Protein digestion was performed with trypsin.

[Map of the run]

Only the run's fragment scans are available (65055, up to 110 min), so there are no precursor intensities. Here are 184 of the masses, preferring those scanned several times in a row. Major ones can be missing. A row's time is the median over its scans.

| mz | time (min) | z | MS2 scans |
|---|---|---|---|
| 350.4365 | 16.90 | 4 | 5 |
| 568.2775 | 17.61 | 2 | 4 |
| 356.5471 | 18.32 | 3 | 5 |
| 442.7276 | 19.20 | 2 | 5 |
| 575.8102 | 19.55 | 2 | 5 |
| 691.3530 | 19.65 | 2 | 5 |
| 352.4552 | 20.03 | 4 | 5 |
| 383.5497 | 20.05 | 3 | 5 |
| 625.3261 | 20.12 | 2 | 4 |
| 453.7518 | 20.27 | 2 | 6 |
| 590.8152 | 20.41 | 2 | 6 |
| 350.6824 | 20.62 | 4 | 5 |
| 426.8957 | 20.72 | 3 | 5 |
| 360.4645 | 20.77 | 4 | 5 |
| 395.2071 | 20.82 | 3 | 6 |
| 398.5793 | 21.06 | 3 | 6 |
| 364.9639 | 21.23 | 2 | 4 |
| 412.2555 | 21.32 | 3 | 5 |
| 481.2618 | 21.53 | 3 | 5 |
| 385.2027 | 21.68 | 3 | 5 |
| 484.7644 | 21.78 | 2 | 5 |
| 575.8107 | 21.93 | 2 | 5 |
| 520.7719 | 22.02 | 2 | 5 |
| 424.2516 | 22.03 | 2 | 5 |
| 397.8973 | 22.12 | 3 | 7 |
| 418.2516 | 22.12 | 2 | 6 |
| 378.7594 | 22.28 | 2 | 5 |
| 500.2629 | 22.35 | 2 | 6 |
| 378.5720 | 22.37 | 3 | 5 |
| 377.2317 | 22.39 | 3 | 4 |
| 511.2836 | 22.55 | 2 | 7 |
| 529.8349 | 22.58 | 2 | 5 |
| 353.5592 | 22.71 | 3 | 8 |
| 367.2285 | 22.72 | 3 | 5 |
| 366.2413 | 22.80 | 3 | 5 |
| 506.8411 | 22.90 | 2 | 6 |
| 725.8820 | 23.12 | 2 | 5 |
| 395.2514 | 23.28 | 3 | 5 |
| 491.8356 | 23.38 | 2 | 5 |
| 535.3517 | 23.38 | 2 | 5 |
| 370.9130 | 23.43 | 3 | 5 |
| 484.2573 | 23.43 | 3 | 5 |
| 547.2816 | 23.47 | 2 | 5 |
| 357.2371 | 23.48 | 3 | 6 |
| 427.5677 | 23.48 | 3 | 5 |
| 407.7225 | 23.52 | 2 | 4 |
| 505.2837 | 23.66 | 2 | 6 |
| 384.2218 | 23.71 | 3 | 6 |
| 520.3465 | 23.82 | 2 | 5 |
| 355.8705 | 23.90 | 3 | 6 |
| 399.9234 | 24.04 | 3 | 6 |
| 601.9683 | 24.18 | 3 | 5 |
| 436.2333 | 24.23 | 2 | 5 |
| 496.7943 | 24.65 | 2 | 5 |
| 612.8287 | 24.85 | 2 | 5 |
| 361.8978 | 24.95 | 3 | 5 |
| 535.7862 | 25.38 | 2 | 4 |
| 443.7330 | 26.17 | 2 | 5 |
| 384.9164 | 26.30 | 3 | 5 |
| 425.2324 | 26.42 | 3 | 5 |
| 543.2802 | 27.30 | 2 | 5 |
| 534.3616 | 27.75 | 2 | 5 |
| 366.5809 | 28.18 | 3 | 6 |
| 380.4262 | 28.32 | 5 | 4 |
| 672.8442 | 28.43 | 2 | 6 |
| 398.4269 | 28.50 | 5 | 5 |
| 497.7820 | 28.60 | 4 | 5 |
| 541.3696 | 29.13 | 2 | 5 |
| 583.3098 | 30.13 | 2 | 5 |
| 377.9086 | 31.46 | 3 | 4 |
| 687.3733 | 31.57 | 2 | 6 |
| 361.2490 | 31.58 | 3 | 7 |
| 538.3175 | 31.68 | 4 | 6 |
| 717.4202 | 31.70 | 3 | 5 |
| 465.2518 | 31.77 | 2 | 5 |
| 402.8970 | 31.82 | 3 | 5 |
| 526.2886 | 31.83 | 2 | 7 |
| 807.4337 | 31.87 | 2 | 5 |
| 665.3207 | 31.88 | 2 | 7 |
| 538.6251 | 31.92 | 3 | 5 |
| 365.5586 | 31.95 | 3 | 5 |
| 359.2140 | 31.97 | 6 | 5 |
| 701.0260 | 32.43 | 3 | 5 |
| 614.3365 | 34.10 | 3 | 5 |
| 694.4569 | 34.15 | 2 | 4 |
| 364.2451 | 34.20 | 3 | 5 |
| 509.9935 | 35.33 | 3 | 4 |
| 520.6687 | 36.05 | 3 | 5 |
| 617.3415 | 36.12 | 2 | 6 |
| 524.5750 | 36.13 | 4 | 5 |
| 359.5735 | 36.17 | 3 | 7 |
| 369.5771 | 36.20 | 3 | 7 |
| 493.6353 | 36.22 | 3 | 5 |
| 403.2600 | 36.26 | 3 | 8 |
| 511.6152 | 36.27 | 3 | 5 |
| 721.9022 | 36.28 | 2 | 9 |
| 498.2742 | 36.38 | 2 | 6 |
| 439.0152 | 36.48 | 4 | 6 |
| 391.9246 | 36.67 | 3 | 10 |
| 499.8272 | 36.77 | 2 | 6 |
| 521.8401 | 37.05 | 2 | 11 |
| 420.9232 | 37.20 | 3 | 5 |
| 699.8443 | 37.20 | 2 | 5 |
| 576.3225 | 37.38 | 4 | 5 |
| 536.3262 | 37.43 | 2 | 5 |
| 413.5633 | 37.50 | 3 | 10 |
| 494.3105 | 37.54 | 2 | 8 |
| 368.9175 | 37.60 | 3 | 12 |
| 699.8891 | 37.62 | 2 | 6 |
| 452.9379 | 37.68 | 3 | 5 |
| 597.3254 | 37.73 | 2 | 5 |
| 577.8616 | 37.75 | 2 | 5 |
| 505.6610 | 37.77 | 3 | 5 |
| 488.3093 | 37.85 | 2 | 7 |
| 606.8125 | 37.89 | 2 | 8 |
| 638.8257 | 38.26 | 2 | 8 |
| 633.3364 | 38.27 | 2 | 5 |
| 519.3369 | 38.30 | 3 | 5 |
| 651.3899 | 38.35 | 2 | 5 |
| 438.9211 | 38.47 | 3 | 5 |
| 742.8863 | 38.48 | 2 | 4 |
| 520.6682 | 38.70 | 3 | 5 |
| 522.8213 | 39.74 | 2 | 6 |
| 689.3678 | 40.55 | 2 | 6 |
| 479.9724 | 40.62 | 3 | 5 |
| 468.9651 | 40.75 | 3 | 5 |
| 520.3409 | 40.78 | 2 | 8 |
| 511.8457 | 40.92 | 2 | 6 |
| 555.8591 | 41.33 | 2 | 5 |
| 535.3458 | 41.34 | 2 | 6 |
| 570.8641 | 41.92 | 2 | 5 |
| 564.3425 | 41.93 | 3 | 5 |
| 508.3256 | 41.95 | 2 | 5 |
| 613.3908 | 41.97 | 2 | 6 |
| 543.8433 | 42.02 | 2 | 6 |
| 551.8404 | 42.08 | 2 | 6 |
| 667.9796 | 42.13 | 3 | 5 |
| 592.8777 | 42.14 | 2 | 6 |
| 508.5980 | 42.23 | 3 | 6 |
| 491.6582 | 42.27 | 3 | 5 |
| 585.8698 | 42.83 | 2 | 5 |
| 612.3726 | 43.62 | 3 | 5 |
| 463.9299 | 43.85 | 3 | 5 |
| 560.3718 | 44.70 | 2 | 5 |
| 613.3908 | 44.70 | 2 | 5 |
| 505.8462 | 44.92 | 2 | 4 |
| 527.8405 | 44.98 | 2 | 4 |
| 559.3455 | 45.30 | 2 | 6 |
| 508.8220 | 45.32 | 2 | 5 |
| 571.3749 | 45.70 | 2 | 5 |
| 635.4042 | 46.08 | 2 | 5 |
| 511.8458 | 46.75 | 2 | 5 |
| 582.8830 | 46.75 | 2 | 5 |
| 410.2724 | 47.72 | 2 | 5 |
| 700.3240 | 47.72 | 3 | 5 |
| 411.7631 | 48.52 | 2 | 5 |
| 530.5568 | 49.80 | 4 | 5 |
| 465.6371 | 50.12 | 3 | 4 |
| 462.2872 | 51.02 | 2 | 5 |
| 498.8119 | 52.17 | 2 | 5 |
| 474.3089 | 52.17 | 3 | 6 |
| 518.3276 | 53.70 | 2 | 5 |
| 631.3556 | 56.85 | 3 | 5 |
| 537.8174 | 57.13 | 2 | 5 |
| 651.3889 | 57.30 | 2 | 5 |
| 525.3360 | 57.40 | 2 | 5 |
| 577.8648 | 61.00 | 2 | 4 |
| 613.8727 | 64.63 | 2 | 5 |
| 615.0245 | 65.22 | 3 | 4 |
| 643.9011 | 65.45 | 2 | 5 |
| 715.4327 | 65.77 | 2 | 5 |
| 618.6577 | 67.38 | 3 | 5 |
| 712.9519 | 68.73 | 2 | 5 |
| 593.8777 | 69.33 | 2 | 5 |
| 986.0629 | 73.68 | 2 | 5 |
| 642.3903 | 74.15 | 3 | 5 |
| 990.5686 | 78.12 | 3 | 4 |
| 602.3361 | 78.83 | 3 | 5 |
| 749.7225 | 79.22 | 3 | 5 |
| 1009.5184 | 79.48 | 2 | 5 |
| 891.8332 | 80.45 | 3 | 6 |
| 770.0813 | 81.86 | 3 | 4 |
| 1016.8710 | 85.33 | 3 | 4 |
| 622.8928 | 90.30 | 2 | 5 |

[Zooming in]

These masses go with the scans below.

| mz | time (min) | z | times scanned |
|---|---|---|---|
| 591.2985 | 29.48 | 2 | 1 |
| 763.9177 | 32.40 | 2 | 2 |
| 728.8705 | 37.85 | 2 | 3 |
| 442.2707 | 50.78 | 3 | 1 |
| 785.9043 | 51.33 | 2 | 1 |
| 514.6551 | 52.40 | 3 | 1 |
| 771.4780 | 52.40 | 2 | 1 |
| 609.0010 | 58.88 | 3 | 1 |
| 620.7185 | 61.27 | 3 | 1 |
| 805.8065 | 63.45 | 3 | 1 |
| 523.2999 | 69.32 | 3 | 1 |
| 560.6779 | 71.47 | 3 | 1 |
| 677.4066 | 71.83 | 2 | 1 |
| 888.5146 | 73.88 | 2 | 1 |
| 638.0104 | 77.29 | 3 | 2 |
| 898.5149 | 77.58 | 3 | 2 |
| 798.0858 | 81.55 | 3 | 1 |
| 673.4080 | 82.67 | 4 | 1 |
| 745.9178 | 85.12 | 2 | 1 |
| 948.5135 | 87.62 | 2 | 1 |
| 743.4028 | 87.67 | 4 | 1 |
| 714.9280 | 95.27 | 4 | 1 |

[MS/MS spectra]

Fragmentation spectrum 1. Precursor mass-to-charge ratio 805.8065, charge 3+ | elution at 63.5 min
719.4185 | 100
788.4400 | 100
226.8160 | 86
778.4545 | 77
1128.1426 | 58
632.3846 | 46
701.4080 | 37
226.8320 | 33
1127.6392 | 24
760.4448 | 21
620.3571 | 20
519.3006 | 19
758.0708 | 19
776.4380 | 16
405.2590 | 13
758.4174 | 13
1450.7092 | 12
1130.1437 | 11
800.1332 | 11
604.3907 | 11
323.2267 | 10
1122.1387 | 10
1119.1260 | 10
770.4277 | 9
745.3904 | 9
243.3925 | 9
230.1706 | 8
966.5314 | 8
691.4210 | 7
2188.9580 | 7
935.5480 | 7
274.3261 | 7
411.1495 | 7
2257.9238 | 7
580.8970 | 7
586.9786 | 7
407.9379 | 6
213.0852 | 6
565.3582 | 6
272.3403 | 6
What each peak is: no ion series assigned
Hits: unidentified

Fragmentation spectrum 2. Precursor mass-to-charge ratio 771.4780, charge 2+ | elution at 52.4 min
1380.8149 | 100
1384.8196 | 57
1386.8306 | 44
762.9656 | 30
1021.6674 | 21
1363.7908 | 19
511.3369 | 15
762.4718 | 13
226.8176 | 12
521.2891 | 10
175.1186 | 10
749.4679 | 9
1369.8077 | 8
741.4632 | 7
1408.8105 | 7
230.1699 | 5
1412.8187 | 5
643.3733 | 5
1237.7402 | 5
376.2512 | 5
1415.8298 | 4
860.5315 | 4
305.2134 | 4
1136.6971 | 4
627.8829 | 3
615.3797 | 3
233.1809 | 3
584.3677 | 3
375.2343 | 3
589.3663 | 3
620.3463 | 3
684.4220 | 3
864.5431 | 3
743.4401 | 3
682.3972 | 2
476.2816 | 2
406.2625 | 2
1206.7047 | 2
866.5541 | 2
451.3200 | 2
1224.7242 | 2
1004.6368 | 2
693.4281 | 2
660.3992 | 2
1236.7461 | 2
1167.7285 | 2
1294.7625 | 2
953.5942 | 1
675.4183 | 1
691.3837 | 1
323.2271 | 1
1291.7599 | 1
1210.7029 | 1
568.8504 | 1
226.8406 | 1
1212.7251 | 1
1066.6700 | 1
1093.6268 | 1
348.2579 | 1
What each peak is: y1 +R (175.1186) | y3 +SL (375.2343) | y4 +T (476.2816) | y5 +L (589.3663) | y6 +K[TMTpro] (1021.6674) | y6(2+) (511.3369) | y7 +D (1136.6971) | y7(2+) (568.8504) | b1 +[TMTpro]-T (406.2625) | b2 +D (521.2891) | b3 +K[TMTpro] (953.5942) | b4 +L (1066.6700) | b5 +T (1167.7285) | b5(2+) (584.3677) | b6(2+) +S (627.8829) | b7(2+) +L (684.4220) | y6-17 (1004.6368) | b6-18 (1236.7461) | b7-18(2+) (675.4183) | precursor-18(2+) (762.4718) | precursor-17(2+) (762.9656) | intact tag (305.2134)
Hits:
- [TMTpro]-TDK[TMTpro]LTSLR (0.99)

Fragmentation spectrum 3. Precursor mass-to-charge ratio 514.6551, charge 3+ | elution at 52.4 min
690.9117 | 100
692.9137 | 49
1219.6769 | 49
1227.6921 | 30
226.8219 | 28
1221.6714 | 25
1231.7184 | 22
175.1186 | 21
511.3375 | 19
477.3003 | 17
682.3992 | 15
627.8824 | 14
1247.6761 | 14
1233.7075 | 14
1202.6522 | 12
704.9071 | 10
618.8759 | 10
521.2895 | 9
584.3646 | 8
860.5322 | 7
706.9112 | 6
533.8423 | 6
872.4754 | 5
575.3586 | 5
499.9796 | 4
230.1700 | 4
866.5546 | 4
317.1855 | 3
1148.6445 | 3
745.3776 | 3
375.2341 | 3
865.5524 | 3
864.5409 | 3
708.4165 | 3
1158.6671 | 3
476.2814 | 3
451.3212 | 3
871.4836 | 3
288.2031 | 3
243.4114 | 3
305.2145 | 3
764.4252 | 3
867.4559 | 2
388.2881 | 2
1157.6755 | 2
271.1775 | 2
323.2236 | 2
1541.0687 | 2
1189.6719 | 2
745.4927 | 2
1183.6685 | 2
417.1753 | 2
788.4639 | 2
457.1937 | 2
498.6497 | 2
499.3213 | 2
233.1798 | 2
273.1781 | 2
The same neutral mass as scan 2, at another charge and at about the same time. Recurring here: that scan's b2, b5(2+), b6(2+), y1, y3, y4 and y6(2+).
What each peak is: y1 +R (175.1186) | y2 +L (288.2031) | y3 +S (375.2341) | y4 +T (476.2814) | y6(2+) +K[TMTpro]L (511.3375) | b2 +[TMTpro]-TD (521.2895) | b3(2+) +K[TMTpro] (477.3003) | b4(2+) +L (533.8423) | b5(2+) +T (584.3646) | b6(2+) +S (627.8824) | y2-17 (271.1775) | b5-18(2+) (575.3586) | b6-18(2+) (618.8759) | intact tag (305.2145)
Hits:
- [TMTpro]-TDK[TMTpro]LTSLR (0.99)

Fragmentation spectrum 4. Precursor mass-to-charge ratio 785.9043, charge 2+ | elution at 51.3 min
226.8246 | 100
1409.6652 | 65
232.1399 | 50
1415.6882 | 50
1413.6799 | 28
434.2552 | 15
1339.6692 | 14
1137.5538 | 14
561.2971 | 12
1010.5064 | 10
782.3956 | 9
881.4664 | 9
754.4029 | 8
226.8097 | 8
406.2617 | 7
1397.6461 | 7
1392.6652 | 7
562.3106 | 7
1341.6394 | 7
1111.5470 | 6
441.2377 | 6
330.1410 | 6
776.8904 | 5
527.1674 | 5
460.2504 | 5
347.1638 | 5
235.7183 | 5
What each peak is: y2 +GR (232.1399) | y3 +D (347.1638) | y4 +L (460.2504) | y5 +T (561.2971) | y10 (1137.5538) | b1 +[TMTpro]-E (434.2552) | b2 +Q (562.3106) | b4 +GY (782.3956) | b5 +V (881.4664) | b6 +E (1010.5064) | b7 +T (1111.5470) | b9 +LD (1339.6692) | y3-17 (330.1410) | a1 (406.2617) | a4 (754.4029) | precursor-18(2+) (776.8904)
Hits:
- [TMTpro]-EQGYVETLDGR (0.99)

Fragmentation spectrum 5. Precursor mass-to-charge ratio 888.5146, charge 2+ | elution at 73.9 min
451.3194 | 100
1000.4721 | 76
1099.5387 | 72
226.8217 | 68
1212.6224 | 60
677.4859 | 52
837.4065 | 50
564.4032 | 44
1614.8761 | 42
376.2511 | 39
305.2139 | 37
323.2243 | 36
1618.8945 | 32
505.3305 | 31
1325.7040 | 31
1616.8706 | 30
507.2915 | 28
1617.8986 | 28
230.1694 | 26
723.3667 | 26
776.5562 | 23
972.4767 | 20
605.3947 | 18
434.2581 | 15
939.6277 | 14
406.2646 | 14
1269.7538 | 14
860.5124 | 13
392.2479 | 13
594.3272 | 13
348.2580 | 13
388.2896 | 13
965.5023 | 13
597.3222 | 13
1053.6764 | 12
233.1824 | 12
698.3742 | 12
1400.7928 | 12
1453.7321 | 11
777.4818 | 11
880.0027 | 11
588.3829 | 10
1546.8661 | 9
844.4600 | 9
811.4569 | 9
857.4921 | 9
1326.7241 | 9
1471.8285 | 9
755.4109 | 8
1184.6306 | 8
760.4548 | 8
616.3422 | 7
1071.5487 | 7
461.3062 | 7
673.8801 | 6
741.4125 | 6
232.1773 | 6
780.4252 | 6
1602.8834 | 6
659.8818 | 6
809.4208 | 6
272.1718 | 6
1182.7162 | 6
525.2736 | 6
What each peak is: y1 +K[TMTpro] (451.3194) | y2 +L (564.4032) | y3 +L (677.4859) | y4 +V (776.5562) | y5 +Y (939.6277) | y7 +EN (1182.7162) | y9 +MS (1400.7928) | b1 +[TMTpro]-A (376.2511) | b2 +M (507.2915) | b3 +S (594.3272) | b4 +E (723.3667) | b5 +N (837.4065) | b6 +Y (1000.4721) | b7 +V (1099.5387) | b8 +L (1212.6224) | b9 +L (1325.7040) | a1 (348.2580) | a6 (972.4767) | a7 (1071.5487) | a8 (1184.6306) | precursor-17(2+) (880.0027) | intact tag (305.2139)
Hits:
- [TMTpro]-AMSENYVLLK[TMTpro] (0.99)

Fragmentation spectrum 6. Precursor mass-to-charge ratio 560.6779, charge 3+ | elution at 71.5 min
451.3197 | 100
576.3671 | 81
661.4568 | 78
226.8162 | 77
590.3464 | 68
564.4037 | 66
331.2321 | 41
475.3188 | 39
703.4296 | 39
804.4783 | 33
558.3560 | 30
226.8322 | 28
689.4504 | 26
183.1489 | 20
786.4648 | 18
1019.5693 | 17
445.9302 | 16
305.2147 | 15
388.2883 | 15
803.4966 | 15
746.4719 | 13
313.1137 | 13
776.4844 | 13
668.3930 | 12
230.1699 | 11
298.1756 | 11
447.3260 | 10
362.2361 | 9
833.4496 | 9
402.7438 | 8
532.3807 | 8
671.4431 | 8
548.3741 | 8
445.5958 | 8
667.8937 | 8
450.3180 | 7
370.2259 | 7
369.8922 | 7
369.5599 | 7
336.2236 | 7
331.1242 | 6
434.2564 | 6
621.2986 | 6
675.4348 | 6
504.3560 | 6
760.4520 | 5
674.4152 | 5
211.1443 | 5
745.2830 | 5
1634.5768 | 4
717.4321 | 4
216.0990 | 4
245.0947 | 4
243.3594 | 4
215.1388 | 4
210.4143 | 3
What each peak is: y1 +K[TMTpro] (451.3197) | y2 +L (564.4037) | y3 +P (661.4568) | y3(2+) (331.2321) | y4 +D (776.4844) | b1 +[TMTpro]-G (362.2361) | b2 +L (475.3188) | b3 +T (576.3671) | b4 +I (689.4504) | b5 +G (746.4719) | b6 +G (803.4966) | b8 +TD (1019.5693) | b3-18 (558.3560) | b4-18 (671.4431) | a2 (447.3260) | a3 (548.3741) | int PL-28 (183.1489) | int PL (211.1443) | int LT (215.1388) | int GGT (216.0990) | int GGTD (331.1242) | intact tag (305.2147)
Hits:
- [TMTpro]-GLTIGGTDPLK[TMTpro] (0.99)

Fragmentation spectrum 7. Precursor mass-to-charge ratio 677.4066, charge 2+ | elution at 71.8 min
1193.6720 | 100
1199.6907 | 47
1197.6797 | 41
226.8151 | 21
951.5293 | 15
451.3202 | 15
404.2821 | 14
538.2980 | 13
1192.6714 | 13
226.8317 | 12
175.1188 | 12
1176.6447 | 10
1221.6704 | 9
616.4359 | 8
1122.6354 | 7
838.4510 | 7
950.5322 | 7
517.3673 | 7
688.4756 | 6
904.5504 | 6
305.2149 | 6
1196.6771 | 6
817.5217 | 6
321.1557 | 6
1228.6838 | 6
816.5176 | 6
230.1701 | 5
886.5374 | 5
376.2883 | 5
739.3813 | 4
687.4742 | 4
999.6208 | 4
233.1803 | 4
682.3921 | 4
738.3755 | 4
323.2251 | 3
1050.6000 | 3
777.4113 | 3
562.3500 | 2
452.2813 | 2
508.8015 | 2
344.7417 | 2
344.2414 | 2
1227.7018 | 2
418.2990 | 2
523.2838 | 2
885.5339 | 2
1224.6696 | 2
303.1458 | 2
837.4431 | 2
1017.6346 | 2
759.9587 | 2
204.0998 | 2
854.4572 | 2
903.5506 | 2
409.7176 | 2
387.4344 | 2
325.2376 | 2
What each peak is: y1 +R (175.1188) | y4 +SLY (538.2980) | y6 +AE (738.3755) | y7 +V (837.4431) | y8 +L (950.5322) | b1 +[TMTpro]-V (404.2821) | b2 +L (517.3673) | b3 +V (616.4359) | b4 +A (687.4742) | b5 +E (816.5176) | b6 +S (903.5506) | y2-17 (321.1557) | b6-18 (885.5339) | a1 (376.2883) | intact tag (305.2149)
Hits:
- [TMTpro]-VLVAESLYR (0.99)

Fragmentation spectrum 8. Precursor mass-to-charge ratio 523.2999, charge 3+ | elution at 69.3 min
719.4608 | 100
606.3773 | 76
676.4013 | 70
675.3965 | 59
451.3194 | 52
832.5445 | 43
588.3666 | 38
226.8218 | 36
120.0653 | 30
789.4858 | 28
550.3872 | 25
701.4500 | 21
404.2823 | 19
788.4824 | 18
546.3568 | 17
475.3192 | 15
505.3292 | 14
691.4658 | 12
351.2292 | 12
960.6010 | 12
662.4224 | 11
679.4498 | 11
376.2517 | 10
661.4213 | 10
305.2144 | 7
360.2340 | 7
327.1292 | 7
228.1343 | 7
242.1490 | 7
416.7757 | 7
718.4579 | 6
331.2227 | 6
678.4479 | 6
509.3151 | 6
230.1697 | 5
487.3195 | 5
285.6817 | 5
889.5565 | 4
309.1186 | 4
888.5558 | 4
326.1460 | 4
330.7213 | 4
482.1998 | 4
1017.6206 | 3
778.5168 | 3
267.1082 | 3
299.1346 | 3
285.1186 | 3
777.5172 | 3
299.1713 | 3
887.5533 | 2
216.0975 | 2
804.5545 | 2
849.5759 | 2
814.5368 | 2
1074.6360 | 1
What each peak is: y1 +T (120.0653) | b1 +[TMTpro]-V (404.2823) | b2 +T (505.3292) | b3 +T (606.3773) | b4 +I (719.4608) | b5 +I (832.5445) | b6 +Q (960.6010) | b7 +G (1017.6206) | b8 +G (1074.6360) | b2-18 (487.3195) | b3-18 (588.3666) | b4-18 (701.4500) | b5-18 (814.5368) | a4 (691.4658) | a5 (804.5545) | int GGT (216.0975) | int IQ (242.1490) | int IQG (299.1713) | intact tag (305.2144)
Hits:
- [TMTpro]-VTTIIQGGTSSVT (0.99)

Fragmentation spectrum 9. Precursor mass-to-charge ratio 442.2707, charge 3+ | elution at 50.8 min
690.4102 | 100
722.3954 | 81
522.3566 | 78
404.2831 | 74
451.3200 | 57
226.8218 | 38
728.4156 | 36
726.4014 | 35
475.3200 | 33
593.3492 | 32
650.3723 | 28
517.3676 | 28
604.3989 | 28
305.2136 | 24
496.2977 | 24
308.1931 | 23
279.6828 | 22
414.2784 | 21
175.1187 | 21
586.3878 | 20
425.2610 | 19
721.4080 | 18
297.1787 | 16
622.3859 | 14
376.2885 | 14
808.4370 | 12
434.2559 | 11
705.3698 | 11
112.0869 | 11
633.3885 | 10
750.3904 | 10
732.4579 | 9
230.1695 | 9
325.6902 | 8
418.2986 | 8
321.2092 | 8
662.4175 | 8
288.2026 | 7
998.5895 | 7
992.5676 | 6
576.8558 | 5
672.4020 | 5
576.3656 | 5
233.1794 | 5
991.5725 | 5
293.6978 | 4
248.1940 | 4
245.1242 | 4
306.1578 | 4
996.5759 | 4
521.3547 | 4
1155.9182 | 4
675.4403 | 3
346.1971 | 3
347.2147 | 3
What each peak is: y1 +R (175.1187) | y2 +L (288.2026) | y3 +H (425.2610) | y4 +A (496.2977) | y5 +P (593.3492) | y5(2+) (297.1787) | y6 +G (650.3723) | y6(2+) (325.6902) | y7 +A (721.4080) | y8 +S (808.4370) | b1 +[TMTpro]-V (404.2831) | b2 +L (517.3676) | b3 +S (604.3989) | b4 +A (675.4403) | b5 +G (732.4579) | b3-18 (586.3878) | a1 (376.2885) | int PAH (306.1578) | immonium R-17 (112.0869) | intact tag (305.2136)
Hits:
- [TMTpro]-VLSAGPAHLR (0.99)

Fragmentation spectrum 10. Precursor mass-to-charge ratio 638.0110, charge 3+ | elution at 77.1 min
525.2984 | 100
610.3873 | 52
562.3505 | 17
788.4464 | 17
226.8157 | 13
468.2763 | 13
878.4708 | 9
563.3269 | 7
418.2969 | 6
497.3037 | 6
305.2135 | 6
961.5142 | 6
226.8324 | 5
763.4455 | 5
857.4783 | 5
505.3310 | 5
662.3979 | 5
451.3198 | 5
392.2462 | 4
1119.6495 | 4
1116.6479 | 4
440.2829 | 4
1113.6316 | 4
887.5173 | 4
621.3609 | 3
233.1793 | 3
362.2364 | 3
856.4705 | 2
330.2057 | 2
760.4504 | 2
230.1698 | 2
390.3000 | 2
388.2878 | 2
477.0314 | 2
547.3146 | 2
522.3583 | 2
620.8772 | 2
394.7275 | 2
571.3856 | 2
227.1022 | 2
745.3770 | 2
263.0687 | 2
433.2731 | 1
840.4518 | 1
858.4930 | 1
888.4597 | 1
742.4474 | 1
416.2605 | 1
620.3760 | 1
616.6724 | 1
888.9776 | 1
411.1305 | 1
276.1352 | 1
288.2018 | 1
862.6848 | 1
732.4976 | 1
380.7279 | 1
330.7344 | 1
What each peak is: y2 +IR (288.2018) | y3 +Q (416.2605) | y4 +F (563.3269) | y5 +V (662.3979) | y6 +T (763.4455) | y7 +D (878.4708) | b1 +[TMTpro]-S (392.2462) | b2 +I (505.3310) | b3 +G (562.3505) | b5 +PE (788.4464) | b6 +V (887.5173) | y8-64 (961.5142) | a5 (760.4504) | precursor-64(3+) (616.6724) | intact tag (305.2135)
Hits:
- [TMTpro]-SIGPEVM[Oxidation]DTVFQIR (0.99)

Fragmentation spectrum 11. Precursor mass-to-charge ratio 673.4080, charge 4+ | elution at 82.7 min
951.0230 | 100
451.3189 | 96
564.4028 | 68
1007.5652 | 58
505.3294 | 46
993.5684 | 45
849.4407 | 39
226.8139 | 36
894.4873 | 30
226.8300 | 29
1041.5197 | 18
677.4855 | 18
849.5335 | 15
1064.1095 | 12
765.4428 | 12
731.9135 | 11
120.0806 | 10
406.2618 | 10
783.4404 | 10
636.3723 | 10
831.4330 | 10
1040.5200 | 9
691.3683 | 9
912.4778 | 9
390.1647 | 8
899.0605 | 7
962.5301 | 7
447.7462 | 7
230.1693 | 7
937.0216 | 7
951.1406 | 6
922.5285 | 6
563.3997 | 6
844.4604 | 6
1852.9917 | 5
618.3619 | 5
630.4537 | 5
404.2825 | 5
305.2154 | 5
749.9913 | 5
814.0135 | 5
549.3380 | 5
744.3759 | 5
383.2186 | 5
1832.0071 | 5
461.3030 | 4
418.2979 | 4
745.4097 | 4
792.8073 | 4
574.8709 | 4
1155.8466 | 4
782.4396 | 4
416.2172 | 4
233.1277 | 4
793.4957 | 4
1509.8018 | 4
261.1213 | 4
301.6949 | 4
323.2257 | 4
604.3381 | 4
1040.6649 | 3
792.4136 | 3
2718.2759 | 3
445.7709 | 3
What each peak is: y1 +K[TMTpro] (451.3189) | y2 +I (564.4028) | y3 +I (677.4855) | y12(2+) (814.0135) | y13(2+) +A (849.5335) | y14(2+) +V (899.0605) | b1 +[TMTpro]-T (406.2618) | b2 +V (505.3294) | b4 +PY (765.4428) | b5 +E (894.4873) | b10(2+) (731.9135) | b12(2+) +PQ (844.4604) | b15(2+) +VGG (951.0230) | b16(2+) +I (1007.5652) | b17(2+) +I (1064.1095) | int PY-28 (233.1277) | int PY (261.1213) | int PYE (390.1647) | intact tag (305.2154)
Hits:
- [TMTpro]-TVPYEVAEIRPQVGGIIIK[TMTpro] (0.99)

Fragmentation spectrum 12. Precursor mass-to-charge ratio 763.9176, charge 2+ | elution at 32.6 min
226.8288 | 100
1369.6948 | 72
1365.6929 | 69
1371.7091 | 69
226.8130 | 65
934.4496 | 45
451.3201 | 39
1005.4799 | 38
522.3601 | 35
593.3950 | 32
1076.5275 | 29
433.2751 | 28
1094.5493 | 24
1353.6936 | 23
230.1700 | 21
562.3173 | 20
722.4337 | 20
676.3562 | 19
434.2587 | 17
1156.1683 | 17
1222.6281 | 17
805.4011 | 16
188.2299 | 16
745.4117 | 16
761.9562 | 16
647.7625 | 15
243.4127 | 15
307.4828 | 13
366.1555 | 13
What each peak is: y1 +K[TMTpro] (451.3201) | y2 +A (522.3601) | y3 +A (593.3950) | y4 +E (722.4337) | y7 +Q[Deamidated]NE (1094.5493) | b1 +[TMTpro]-Q (433.2751) | b2 +Q[Deamidated] (562.3173) | b3 +N (676.3562) | b4 +E (805.4011) | b5 +E (934.4496) | b6 +A (1005.4799) | b7 +A (1076.5275)
Hits:
- [TMTpro]-QQ[Deamidated]NEEAAK[TMTpro] (0.70)
- [TMTpro]-Q[Deamidated]QNEEAAK[TMTpro] (0.25)
The doubt is over which residue is modified.

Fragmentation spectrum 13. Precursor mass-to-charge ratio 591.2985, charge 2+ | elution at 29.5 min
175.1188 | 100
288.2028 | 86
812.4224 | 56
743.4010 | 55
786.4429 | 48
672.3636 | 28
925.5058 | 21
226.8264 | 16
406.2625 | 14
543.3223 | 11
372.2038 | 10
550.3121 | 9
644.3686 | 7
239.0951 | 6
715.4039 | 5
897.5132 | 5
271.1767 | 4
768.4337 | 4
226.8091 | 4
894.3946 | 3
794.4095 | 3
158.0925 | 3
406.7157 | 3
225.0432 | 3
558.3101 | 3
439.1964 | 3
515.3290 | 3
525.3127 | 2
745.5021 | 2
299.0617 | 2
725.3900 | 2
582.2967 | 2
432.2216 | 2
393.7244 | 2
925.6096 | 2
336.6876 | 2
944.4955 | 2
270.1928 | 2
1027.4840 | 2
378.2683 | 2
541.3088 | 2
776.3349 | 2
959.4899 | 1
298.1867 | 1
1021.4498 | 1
What each peak is: y1 +R (175.1188) | y2 +I (288.2028) | y3 +C[Trioxidation] (439.1964) | y6 +HEA (776.3349) | b1 +[TMTpro]-T (406.2625) | b2 +H (543.3223) | b3 +E (672.3636) | b4 +A (743.4010) | b4(2+) (372.2038) | b5 +C[Trioxidation] (894.3946) | y1-17 (158.0925) | y2-18 (270.1928) | y2-17 (271.1767) | b2-18 (525.3127) | b4-18 (725.3900) | a1 (378.2683) | a2 (515.3290) | a3 (644.3686) | a4 (715.4039) | precursor-18(2+) (582.2967)
Hits:
- [TMTpro]-THEAC[Trioxidation]IR (0.90)

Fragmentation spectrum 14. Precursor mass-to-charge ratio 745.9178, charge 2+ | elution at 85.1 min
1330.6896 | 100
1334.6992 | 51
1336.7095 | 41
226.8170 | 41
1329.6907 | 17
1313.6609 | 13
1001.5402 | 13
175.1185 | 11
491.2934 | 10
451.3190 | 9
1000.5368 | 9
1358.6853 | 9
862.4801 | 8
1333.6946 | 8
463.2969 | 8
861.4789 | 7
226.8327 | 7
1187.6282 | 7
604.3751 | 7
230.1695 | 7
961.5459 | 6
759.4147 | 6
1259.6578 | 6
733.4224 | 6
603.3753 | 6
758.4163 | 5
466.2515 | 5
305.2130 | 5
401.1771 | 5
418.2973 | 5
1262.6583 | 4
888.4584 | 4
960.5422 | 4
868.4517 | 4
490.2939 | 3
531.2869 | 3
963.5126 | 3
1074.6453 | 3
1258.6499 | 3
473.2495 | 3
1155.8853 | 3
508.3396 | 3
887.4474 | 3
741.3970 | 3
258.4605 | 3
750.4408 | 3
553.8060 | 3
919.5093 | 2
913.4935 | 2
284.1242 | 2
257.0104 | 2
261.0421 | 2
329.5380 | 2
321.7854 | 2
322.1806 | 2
What each peak is: y1 +R (175.1185) | y4 +LNE (531.2869) | y6 +QV (758.4163) | y7 +E (887.4474) | y8 +L (1000.5368) | b1 +[TMTpro]-W (491.2934) | b2 +L (604.3751) | b3 +E (733.4224) | b4 +Q (861.4789) | b5 +V (960.5422) | y3-17 (401.1771) | y6-17 (741.3970) | a1 (463.2969) | intact tag (305.2130)
Hits:
- [TMTpro]-WLEQVLNER (0.99)

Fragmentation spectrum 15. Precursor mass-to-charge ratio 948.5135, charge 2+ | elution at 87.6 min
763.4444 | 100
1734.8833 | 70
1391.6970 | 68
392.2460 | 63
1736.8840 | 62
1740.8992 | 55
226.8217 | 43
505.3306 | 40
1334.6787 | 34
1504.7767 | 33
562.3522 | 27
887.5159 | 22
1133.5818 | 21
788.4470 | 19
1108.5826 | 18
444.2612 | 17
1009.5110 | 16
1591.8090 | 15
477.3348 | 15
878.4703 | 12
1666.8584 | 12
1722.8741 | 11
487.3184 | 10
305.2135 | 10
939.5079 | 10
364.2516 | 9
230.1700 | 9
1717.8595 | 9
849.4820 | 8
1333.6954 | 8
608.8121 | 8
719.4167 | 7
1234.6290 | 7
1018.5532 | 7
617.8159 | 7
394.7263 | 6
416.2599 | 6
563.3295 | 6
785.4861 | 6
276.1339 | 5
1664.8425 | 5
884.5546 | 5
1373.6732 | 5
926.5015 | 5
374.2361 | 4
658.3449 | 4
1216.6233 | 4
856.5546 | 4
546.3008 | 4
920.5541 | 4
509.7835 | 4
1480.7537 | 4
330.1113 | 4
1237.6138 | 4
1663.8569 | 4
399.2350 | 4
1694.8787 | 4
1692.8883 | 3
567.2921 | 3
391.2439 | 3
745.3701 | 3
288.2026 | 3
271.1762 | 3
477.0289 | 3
Compared with scan 10, this peptide measures about 16.00 Da lighter. Recurring here: scan 10's b3, b5, b6, y2, y3, y4, y6 and y7.
What each peak is: y2 +IR (288.2026) | y3 +Q (416.2599) | y4 +F (563.3295) | y6 +TV (763.4444) | y7 +D (878.4703) | y8 +M (1009.5110) | y9 +V (1108.5826) | y10 +E (1237.6138) | y11 +P (1334.6787) | y12 +G (1391.6970) | y13 +I (1504.7767) | b1 +[TMTpro]-S (392.2460) | b2 +I (505.3306) | b3 +G (562.3522) | b5 +PE (788.4470) | b6 +V (887.5159) | b7 +M (1018.5532) | b8 +D (1133.5818) | b9 +T (1234.6290) | b10 +V (1333.6954) | b11 +F (1480.7537) | y2-17 (271.1762) | y3-17 (399.2350) | y4-17 (546.3008) | y12-18 (1373.6732) | b2-18 (487.3184) | b9-18 (1216.6233) | b12-17 (1591.8090) | a1 (364.2516) | a2 (477.3348) | precursor-18(2+) (939.5079) | int FQ (276.1339) | intact tag (305.2135)
Hits:
- [TMTpro]-SIGPEVMDTVFQIR (0.99)

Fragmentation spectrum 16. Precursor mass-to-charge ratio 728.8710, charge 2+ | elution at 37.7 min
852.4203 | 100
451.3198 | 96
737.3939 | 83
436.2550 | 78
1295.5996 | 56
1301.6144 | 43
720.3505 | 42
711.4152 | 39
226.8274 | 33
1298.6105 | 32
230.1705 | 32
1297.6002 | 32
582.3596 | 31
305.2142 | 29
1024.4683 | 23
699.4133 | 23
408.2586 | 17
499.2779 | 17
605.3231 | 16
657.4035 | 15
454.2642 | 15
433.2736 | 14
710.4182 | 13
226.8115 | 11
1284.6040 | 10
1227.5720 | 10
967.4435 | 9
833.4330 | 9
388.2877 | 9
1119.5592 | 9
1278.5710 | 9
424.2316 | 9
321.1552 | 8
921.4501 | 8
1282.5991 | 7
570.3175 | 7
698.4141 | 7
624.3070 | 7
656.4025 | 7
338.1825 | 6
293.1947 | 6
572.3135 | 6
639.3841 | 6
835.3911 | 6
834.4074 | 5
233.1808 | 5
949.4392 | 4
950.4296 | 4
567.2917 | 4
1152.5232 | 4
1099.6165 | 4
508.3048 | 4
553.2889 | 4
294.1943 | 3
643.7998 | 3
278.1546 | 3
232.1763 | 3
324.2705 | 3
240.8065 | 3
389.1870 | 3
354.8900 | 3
What each peak is: y2 +YR (338.1825) | y4 +TQ (567.2917) | y5 +G (624.3070) | y6 +I (737.3939) | y7 +D (852.4203) | y8 +N[Deamidated] (967.4435) | y9 +G (1024.4683) | b1 +[TMTpro]-Q (433.2736) | b3 +GN[Deamidated] (605.3231) | b4 +D (720.3505) | b5 +I (833.4330) | b8 +GTQ (1119.5592) | y2-17 (321.1552) | y7-18 (834.4074) | y7-17 (835.3911) | y8-18 (949.4392) | y8-17 (950.4296) | intact tag (305.2142)
Hits:
- [TMTpro]-QGN[Deamidated]DIGTQYR (0.99)

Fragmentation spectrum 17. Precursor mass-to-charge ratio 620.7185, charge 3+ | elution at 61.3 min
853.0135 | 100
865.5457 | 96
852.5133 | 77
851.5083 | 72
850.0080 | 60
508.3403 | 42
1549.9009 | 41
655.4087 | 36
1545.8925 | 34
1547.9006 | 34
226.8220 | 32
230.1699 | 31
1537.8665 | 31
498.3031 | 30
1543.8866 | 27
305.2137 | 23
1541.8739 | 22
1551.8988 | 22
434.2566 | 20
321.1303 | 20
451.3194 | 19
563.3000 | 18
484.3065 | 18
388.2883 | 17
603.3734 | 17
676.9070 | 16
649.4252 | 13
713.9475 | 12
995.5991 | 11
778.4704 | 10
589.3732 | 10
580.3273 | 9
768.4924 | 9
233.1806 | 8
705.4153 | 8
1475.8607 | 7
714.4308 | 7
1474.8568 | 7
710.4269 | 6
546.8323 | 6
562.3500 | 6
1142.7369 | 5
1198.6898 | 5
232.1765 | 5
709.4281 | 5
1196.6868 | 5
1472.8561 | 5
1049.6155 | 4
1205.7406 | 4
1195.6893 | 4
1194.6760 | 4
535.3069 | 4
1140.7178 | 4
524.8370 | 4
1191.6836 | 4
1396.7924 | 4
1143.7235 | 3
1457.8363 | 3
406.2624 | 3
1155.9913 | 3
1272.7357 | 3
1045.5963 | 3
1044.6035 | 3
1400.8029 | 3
What each peak is: y1 +K[TMTpro] (451.3194) | y2 +G (508.3403) | y3 +F (655.4087) | y4 +L (768.4924) | y5 +P (865.5457) | y6(2+) +K[TMTpro] (649.4252) | y7(2+) +E (713.9475) | b1 +[TMTpro]-E (434.2566) | b2 +E (563.3000) | b3 +K[TMTpro] (995.5991) | b3(2+) (498.3031) | b4(2+) +P (546.8323) | b5 +L (1205.7406) | b5(2+) (603.3734) | b6(2+) +F (676.9070) | b7(2+) +G (705.4153) | a1 (406.2624) | a2 (535.3069) | intact tag (305.2137)
Hits:
- [TMTpro]-EEK[TMTpro]PLFGK[TMTpro] (0.99)

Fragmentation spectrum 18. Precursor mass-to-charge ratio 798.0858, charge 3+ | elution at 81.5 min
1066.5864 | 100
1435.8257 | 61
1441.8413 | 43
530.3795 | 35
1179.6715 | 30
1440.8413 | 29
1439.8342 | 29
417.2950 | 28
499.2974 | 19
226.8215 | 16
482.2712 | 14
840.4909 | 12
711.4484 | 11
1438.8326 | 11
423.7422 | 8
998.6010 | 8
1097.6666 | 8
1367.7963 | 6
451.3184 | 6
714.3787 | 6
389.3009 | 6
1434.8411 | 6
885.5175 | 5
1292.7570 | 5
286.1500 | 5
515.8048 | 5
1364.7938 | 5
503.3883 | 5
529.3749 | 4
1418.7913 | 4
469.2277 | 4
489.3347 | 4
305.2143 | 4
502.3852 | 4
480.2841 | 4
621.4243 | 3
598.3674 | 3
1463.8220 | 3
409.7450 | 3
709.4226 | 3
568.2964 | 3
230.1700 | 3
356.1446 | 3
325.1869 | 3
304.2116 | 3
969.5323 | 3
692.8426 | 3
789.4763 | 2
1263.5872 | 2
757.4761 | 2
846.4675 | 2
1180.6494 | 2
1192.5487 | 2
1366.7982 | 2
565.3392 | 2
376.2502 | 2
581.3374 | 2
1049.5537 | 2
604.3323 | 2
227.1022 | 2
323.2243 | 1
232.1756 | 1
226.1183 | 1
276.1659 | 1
What each peak is: y6 (714.3787) | y10 (1192.5487) | y11 +A (1263.5872) | b4 (709.4226) | b5(2+) +H (423.7422) | b6(2+) +L (480.2841) | b7(2+) +A (515.8048) | b8(2+) +V (565.3392) | intact tag (305.2143)
Hits:
- [TMTpro]-FIGSHLAVAFESDPEAEIR (0.90)
Apparently also in the isolation window: [TMTpro]-LIPEELVPVQR, 2+, precursor 798.98. Ions: y4 (499.2974) | y5 (598.3674) | y6 (711.4484) | b4 (757.4761) | y7 (840.4909) | y8 (969.5323) | y9 (1066.5864) | y10 (1179.6715)

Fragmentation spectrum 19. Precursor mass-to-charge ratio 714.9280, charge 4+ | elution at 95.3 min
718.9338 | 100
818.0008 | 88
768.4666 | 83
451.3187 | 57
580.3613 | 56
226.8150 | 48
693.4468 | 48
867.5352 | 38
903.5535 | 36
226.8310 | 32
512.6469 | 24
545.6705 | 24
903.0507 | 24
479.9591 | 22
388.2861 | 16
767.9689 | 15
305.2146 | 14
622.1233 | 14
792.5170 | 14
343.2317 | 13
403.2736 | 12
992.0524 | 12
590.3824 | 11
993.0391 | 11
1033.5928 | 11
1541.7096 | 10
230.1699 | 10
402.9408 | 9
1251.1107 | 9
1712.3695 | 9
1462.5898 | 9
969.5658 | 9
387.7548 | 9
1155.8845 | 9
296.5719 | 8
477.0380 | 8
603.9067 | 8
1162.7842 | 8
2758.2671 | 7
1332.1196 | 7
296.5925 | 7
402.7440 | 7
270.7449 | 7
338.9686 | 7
What each peak is: y1 +K[TMTpro] (451.3187) | y2 +E (580.3613) | y3 +L (693.4468) | y4 +V (792.5170) | b3 +[TMTpro]-AIT (590.3824) | b6(2+) +LAK[TMTpro] (603.9067) | b8(2+) +DD (718.9338) | b9(2+) +V (768.4666) | b10(2+) +V (818.0008) | b11(2+) +V (867.5352) | b12(2+) +A (903.0507) | y4-18(2+) (387.7548) | y5-18 (903.5535) | y13-17(2+) (1033.5928) | intact tag (305.2146)
Hits:
- [TMTpro]-AITLAK[TMTpro]DDVVVAMEVLEK[TMTpro] (0.99)

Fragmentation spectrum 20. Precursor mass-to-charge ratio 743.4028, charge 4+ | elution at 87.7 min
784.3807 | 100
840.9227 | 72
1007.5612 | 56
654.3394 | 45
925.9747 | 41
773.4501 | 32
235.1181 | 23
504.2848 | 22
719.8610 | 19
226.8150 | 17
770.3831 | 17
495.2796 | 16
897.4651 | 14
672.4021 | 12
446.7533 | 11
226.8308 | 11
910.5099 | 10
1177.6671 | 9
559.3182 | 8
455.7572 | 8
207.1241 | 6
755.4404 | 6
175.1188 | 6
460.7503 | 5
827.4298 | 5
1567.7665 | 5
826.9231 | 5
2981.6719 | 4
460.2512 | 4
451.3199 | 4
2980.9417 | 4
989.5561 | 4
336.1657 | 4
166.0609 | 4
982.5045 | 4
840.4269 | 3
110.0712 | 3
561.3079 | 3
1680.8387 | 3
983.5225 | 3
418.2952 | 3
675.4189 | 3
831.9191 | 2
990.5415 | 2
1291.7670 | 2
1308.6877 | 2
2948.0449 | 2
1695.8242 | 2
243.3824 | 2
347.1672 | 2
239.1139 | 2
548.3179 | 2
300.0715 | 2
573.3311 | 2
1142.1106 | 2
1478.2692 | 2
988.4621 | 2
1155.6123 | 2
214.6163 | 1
What each peak is: y1 +R (175.1188) | y3 +GD (347.1672) | y4 +L (460.2512) | y5 +V (559.3182) | y6 +I (672.4021) | y7 +T (773.4501) | y8 +H (910.5099) | y8(2+) (455.7572) | y9 +P (1007.5612) | y9(2+) (504.2848) | y11 +GI (1177.6671) | b7(2+) (561.3079) | b9(2+) +AD (654.3394) | b10(2+) +M (719.8610) | b11 +E (1567.7665) | b11(2+) (784.3807) | b12 +L (1680.8387) | b12(2+) (840.9227) | b13(2+) +I (897.4651) | b14(2+) +G (925.9747) | y7-18 (755.4404) | y8-18(2+) (446.7533) | y9-18 (989.5561) | y9-17 (990.5415) | y9-18(2+) (495.2796) | b2-17 (573.3311) | b12-18(2+) (831.9191) | int PH-28 (207.1241) | int PH (235.1181) | int HT (239.1139) | int PHT (336.1657) | int PHTIV (548.3179) | immonium H (110.0712)
Hits:
- [TMTpro]-ERPGVMFADMELIGIPHTIVLGDR (0.99)

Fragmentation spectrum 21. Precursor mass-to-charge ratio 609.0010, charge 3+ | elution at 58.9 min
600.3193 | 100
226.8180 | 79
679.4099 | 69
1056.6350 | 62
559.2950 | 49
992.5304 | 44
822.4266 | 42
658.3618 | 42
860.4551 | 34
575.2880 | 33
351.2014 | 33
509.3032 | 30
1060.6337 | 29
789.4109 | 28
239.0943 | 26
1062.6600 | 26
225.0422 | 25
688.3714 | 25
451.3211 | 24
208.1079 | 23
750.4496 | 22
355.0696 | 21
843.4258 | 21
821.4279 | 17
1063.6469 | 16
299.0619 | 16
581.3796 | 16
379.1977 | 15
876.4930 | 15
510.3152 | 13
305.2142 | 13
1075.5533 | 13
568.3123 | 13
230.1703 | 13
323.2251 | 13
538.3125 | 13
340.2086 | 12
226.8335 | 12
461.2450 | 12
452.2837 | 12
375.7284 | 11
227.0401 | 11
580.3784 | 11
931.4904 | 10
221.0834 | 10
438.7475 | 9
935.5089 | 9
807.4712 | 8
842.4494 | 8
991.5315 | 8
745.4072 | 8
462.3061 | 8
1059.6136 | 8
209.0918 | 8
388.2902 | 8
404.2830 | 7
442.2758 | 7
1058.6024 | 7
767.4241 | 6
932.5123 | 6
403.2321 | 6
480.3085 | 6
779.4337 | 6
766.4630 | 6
What each peak is: y4 (461.2450) | y5 +N (575.2880) | y6 +L (688.3714) | y7 +T (789.4109) | y8 +A (860.4551) | y9 +A (931.4904) | y11 +GS (1075.5533) | b1 +[TMTpro]-F (452.2837) | b2 +G (509.3032) | b4 +VA (679.4099) | b5 +A (750.4496) | b6 +G (807.4712) | y8-18 (842.4494) | y8-17 (843.4258) | y13-18(2+) (600.3193) | b7-18 (876.4930) | a3 (580.3784) | intact tag (305.2142)
Hits:
- [TMTpro]-FGVAAGSAATLNQGTR (0.99)

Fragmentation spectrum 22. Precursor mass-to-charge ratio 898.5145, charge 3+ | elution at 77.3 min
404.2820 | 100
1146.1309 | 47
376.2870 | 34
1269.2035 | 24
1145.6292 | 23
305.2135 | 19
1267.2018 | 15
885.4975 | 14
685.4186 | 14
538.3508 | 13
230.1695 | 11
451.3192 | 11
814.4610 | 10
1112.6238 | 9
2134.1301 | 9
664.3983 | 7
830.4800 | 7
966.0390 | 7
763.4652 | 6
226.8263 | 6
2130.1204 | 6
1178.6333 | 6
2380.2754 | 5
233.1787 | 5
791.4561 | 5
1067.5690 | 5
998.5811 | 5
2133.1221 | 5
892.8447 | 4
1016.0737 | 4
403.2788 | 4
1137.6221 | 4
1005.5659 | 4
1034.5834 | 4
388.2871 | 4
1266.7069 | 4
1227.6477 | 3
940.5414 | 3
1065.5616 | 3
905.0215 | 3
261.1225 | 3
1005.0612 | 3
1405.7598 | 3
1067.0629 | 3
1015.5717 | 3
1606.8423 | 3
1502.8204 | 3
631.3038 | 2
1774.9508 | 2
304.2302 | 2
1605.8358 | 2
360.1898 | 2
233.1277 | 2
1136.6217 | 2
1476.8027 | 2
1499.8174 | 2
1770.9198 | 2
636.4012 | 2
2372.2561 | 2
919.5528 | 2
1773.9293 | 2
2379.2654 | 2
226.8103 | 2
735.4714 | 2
What each peak is: y1 +K[TMTpro] (451.3192) | y2 +S (538.3508) | y3 +F (685.4186) | y4 +E (814.4610) | y5 +A (885.4975) | y6 +L (998.5811) | y7 +N (1112.6238) | y8 +D (1227.6477) | y9(2+) +K[TMTpro] (830.4800) | y12(2+) +GVD (966.0390) | y13(2+) +V (1015.5717) | y15(2+) +PY (1145.6292) | b1 +[TMTpro]-V (404.2820) | b3 +PY (664.3983) | b4 +V (763.4652) | b6 +GV (919.5528) | b7 +D (1034.5834) | b9(2+) +K[TMTpro]D (791.4561) | b11(2+) +NL (905.0215) | b12(2+) +A (940.5414) | b13(2+) +E (1005.0612) | y15-18(2+) (1136.6217) | a1 (376.2870) | a3 (636.4012) | a4 (735.4714) | precursor-17(3+) (892.8447) | int PY-28 (233.1277) | int PY (261.1225) | int PYV (360.1898) | int PYVGVD (631.3038) | intact tag (305.2135) | b13(2+) isotope (1005.5659) | y13(2+) isotope (1016.0737) | y15(2+) isotope (1146.1309)
Hits:
- [TMTpro]-VPYVGVDK[TMTpro]DNLAEFSK[TMTpro] (0.99)

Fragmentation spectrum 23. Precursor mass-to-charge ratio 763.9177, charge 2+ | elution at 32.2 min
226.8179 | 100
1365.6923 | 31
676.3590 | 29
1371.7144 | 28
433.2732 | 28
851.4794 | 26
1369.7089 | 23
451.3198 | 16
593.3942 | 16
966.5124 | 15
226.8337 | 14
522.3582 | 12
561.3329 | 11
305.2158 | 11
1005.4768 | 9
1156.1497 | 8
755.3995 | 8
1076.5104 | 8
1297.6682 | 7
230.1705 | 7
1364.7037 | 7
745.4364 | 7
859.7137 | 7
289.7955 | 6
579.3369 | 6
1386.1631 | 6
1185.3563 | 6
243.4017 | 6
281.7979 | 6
What each peak is: y1 +K[TMTpro] (451.3198) | y2 +A (522.3582) | y3 +A (593.3942) | y5 +EE (851.4794) | y6 +N[Deamidated] (966.5124) | b1 +[TMTpro]-Q (433.2732) | b2 +Q (561.3329) | b3 +N[Deamidated] (676.3590) | b6 +EEA (1005.4768) | b7 +A (1076.5104) | precursor-17(2+) (755.3995) | intact tag (305.2158)
Hits:
- [TMTpro]-QQN[Deamidated]EEAAK[TMTpro] (0.99)

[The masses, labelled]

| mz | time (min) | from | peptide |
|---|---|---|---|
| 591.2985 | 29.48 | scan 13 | [TMTpro]-THEAC[Trioxidation]IR |
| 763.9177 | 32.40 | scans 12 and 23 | [TMTpro]-QQN[Deamidated]EEAAK[TMTpro] |
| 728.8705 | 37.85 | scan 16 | [TMTpro]-QGN[Deamidated]DIGTQYR |
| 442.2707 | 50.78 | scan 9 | [TMTpro]-VLSAGPAHLR |
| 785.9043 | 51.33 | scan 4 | [TMTpro]-EQGYVETLDGR |
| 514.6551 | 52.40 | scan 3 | [TMTpro]-TDK[TMTpro]LTSLR |
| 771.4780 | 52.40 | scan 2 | [TMTpro]-TDK[TMTpro]LTSLR |
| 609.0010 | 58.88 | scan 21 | [TMTpro]-FGVAAGSAATLNQGTR |
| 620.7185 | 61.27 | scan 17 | [TMTpro]-EEK[TMTpro]PLFGK[TMTpro] |
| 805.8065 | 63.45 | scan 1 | unknown |
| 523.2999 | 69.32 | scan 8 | [TMTpro]-VTTIIQGGTSSVT |
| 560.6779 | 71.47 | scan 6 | [TMTpro]-GLTIGGTDPLK[TMTpro] |
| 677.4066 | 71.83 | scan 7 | [TMTpro]-VLVAESLYR |
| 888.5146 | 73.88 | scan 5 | [TMTpro]-AMSENYVLLK[TMTpro] |
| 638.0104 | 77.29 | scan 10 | [TMTpro]-SIGPEVM[Oxidation]DTVFQIR |
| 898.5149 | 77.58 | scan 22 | [TMTpro]-VPYVGVDK[TMTpro]DNLAEFSK[TMTpro] |
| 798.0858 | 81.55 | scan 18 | [TMTpro]-FIGSHLAVAFESDPEAEIR |
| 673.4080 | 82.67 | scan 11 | [TMTpro]-TVPYEVAEIRPQVGGIIIK[TMTpro] |
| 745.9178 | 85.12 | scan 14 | [TMTpro]-WLEQVLNER |
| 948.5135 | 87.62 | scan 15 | [TMTpro]-SIGPEVMDTVFQIR |
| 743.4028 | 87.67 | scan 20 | [TMTpro]-ERPGVMFADMELIGIPHTIVLGDR |
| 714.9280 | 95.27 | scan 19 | [TMTpro]-AITLAK[TMTpro]DDVVVAMEVLEK[TMTpro] |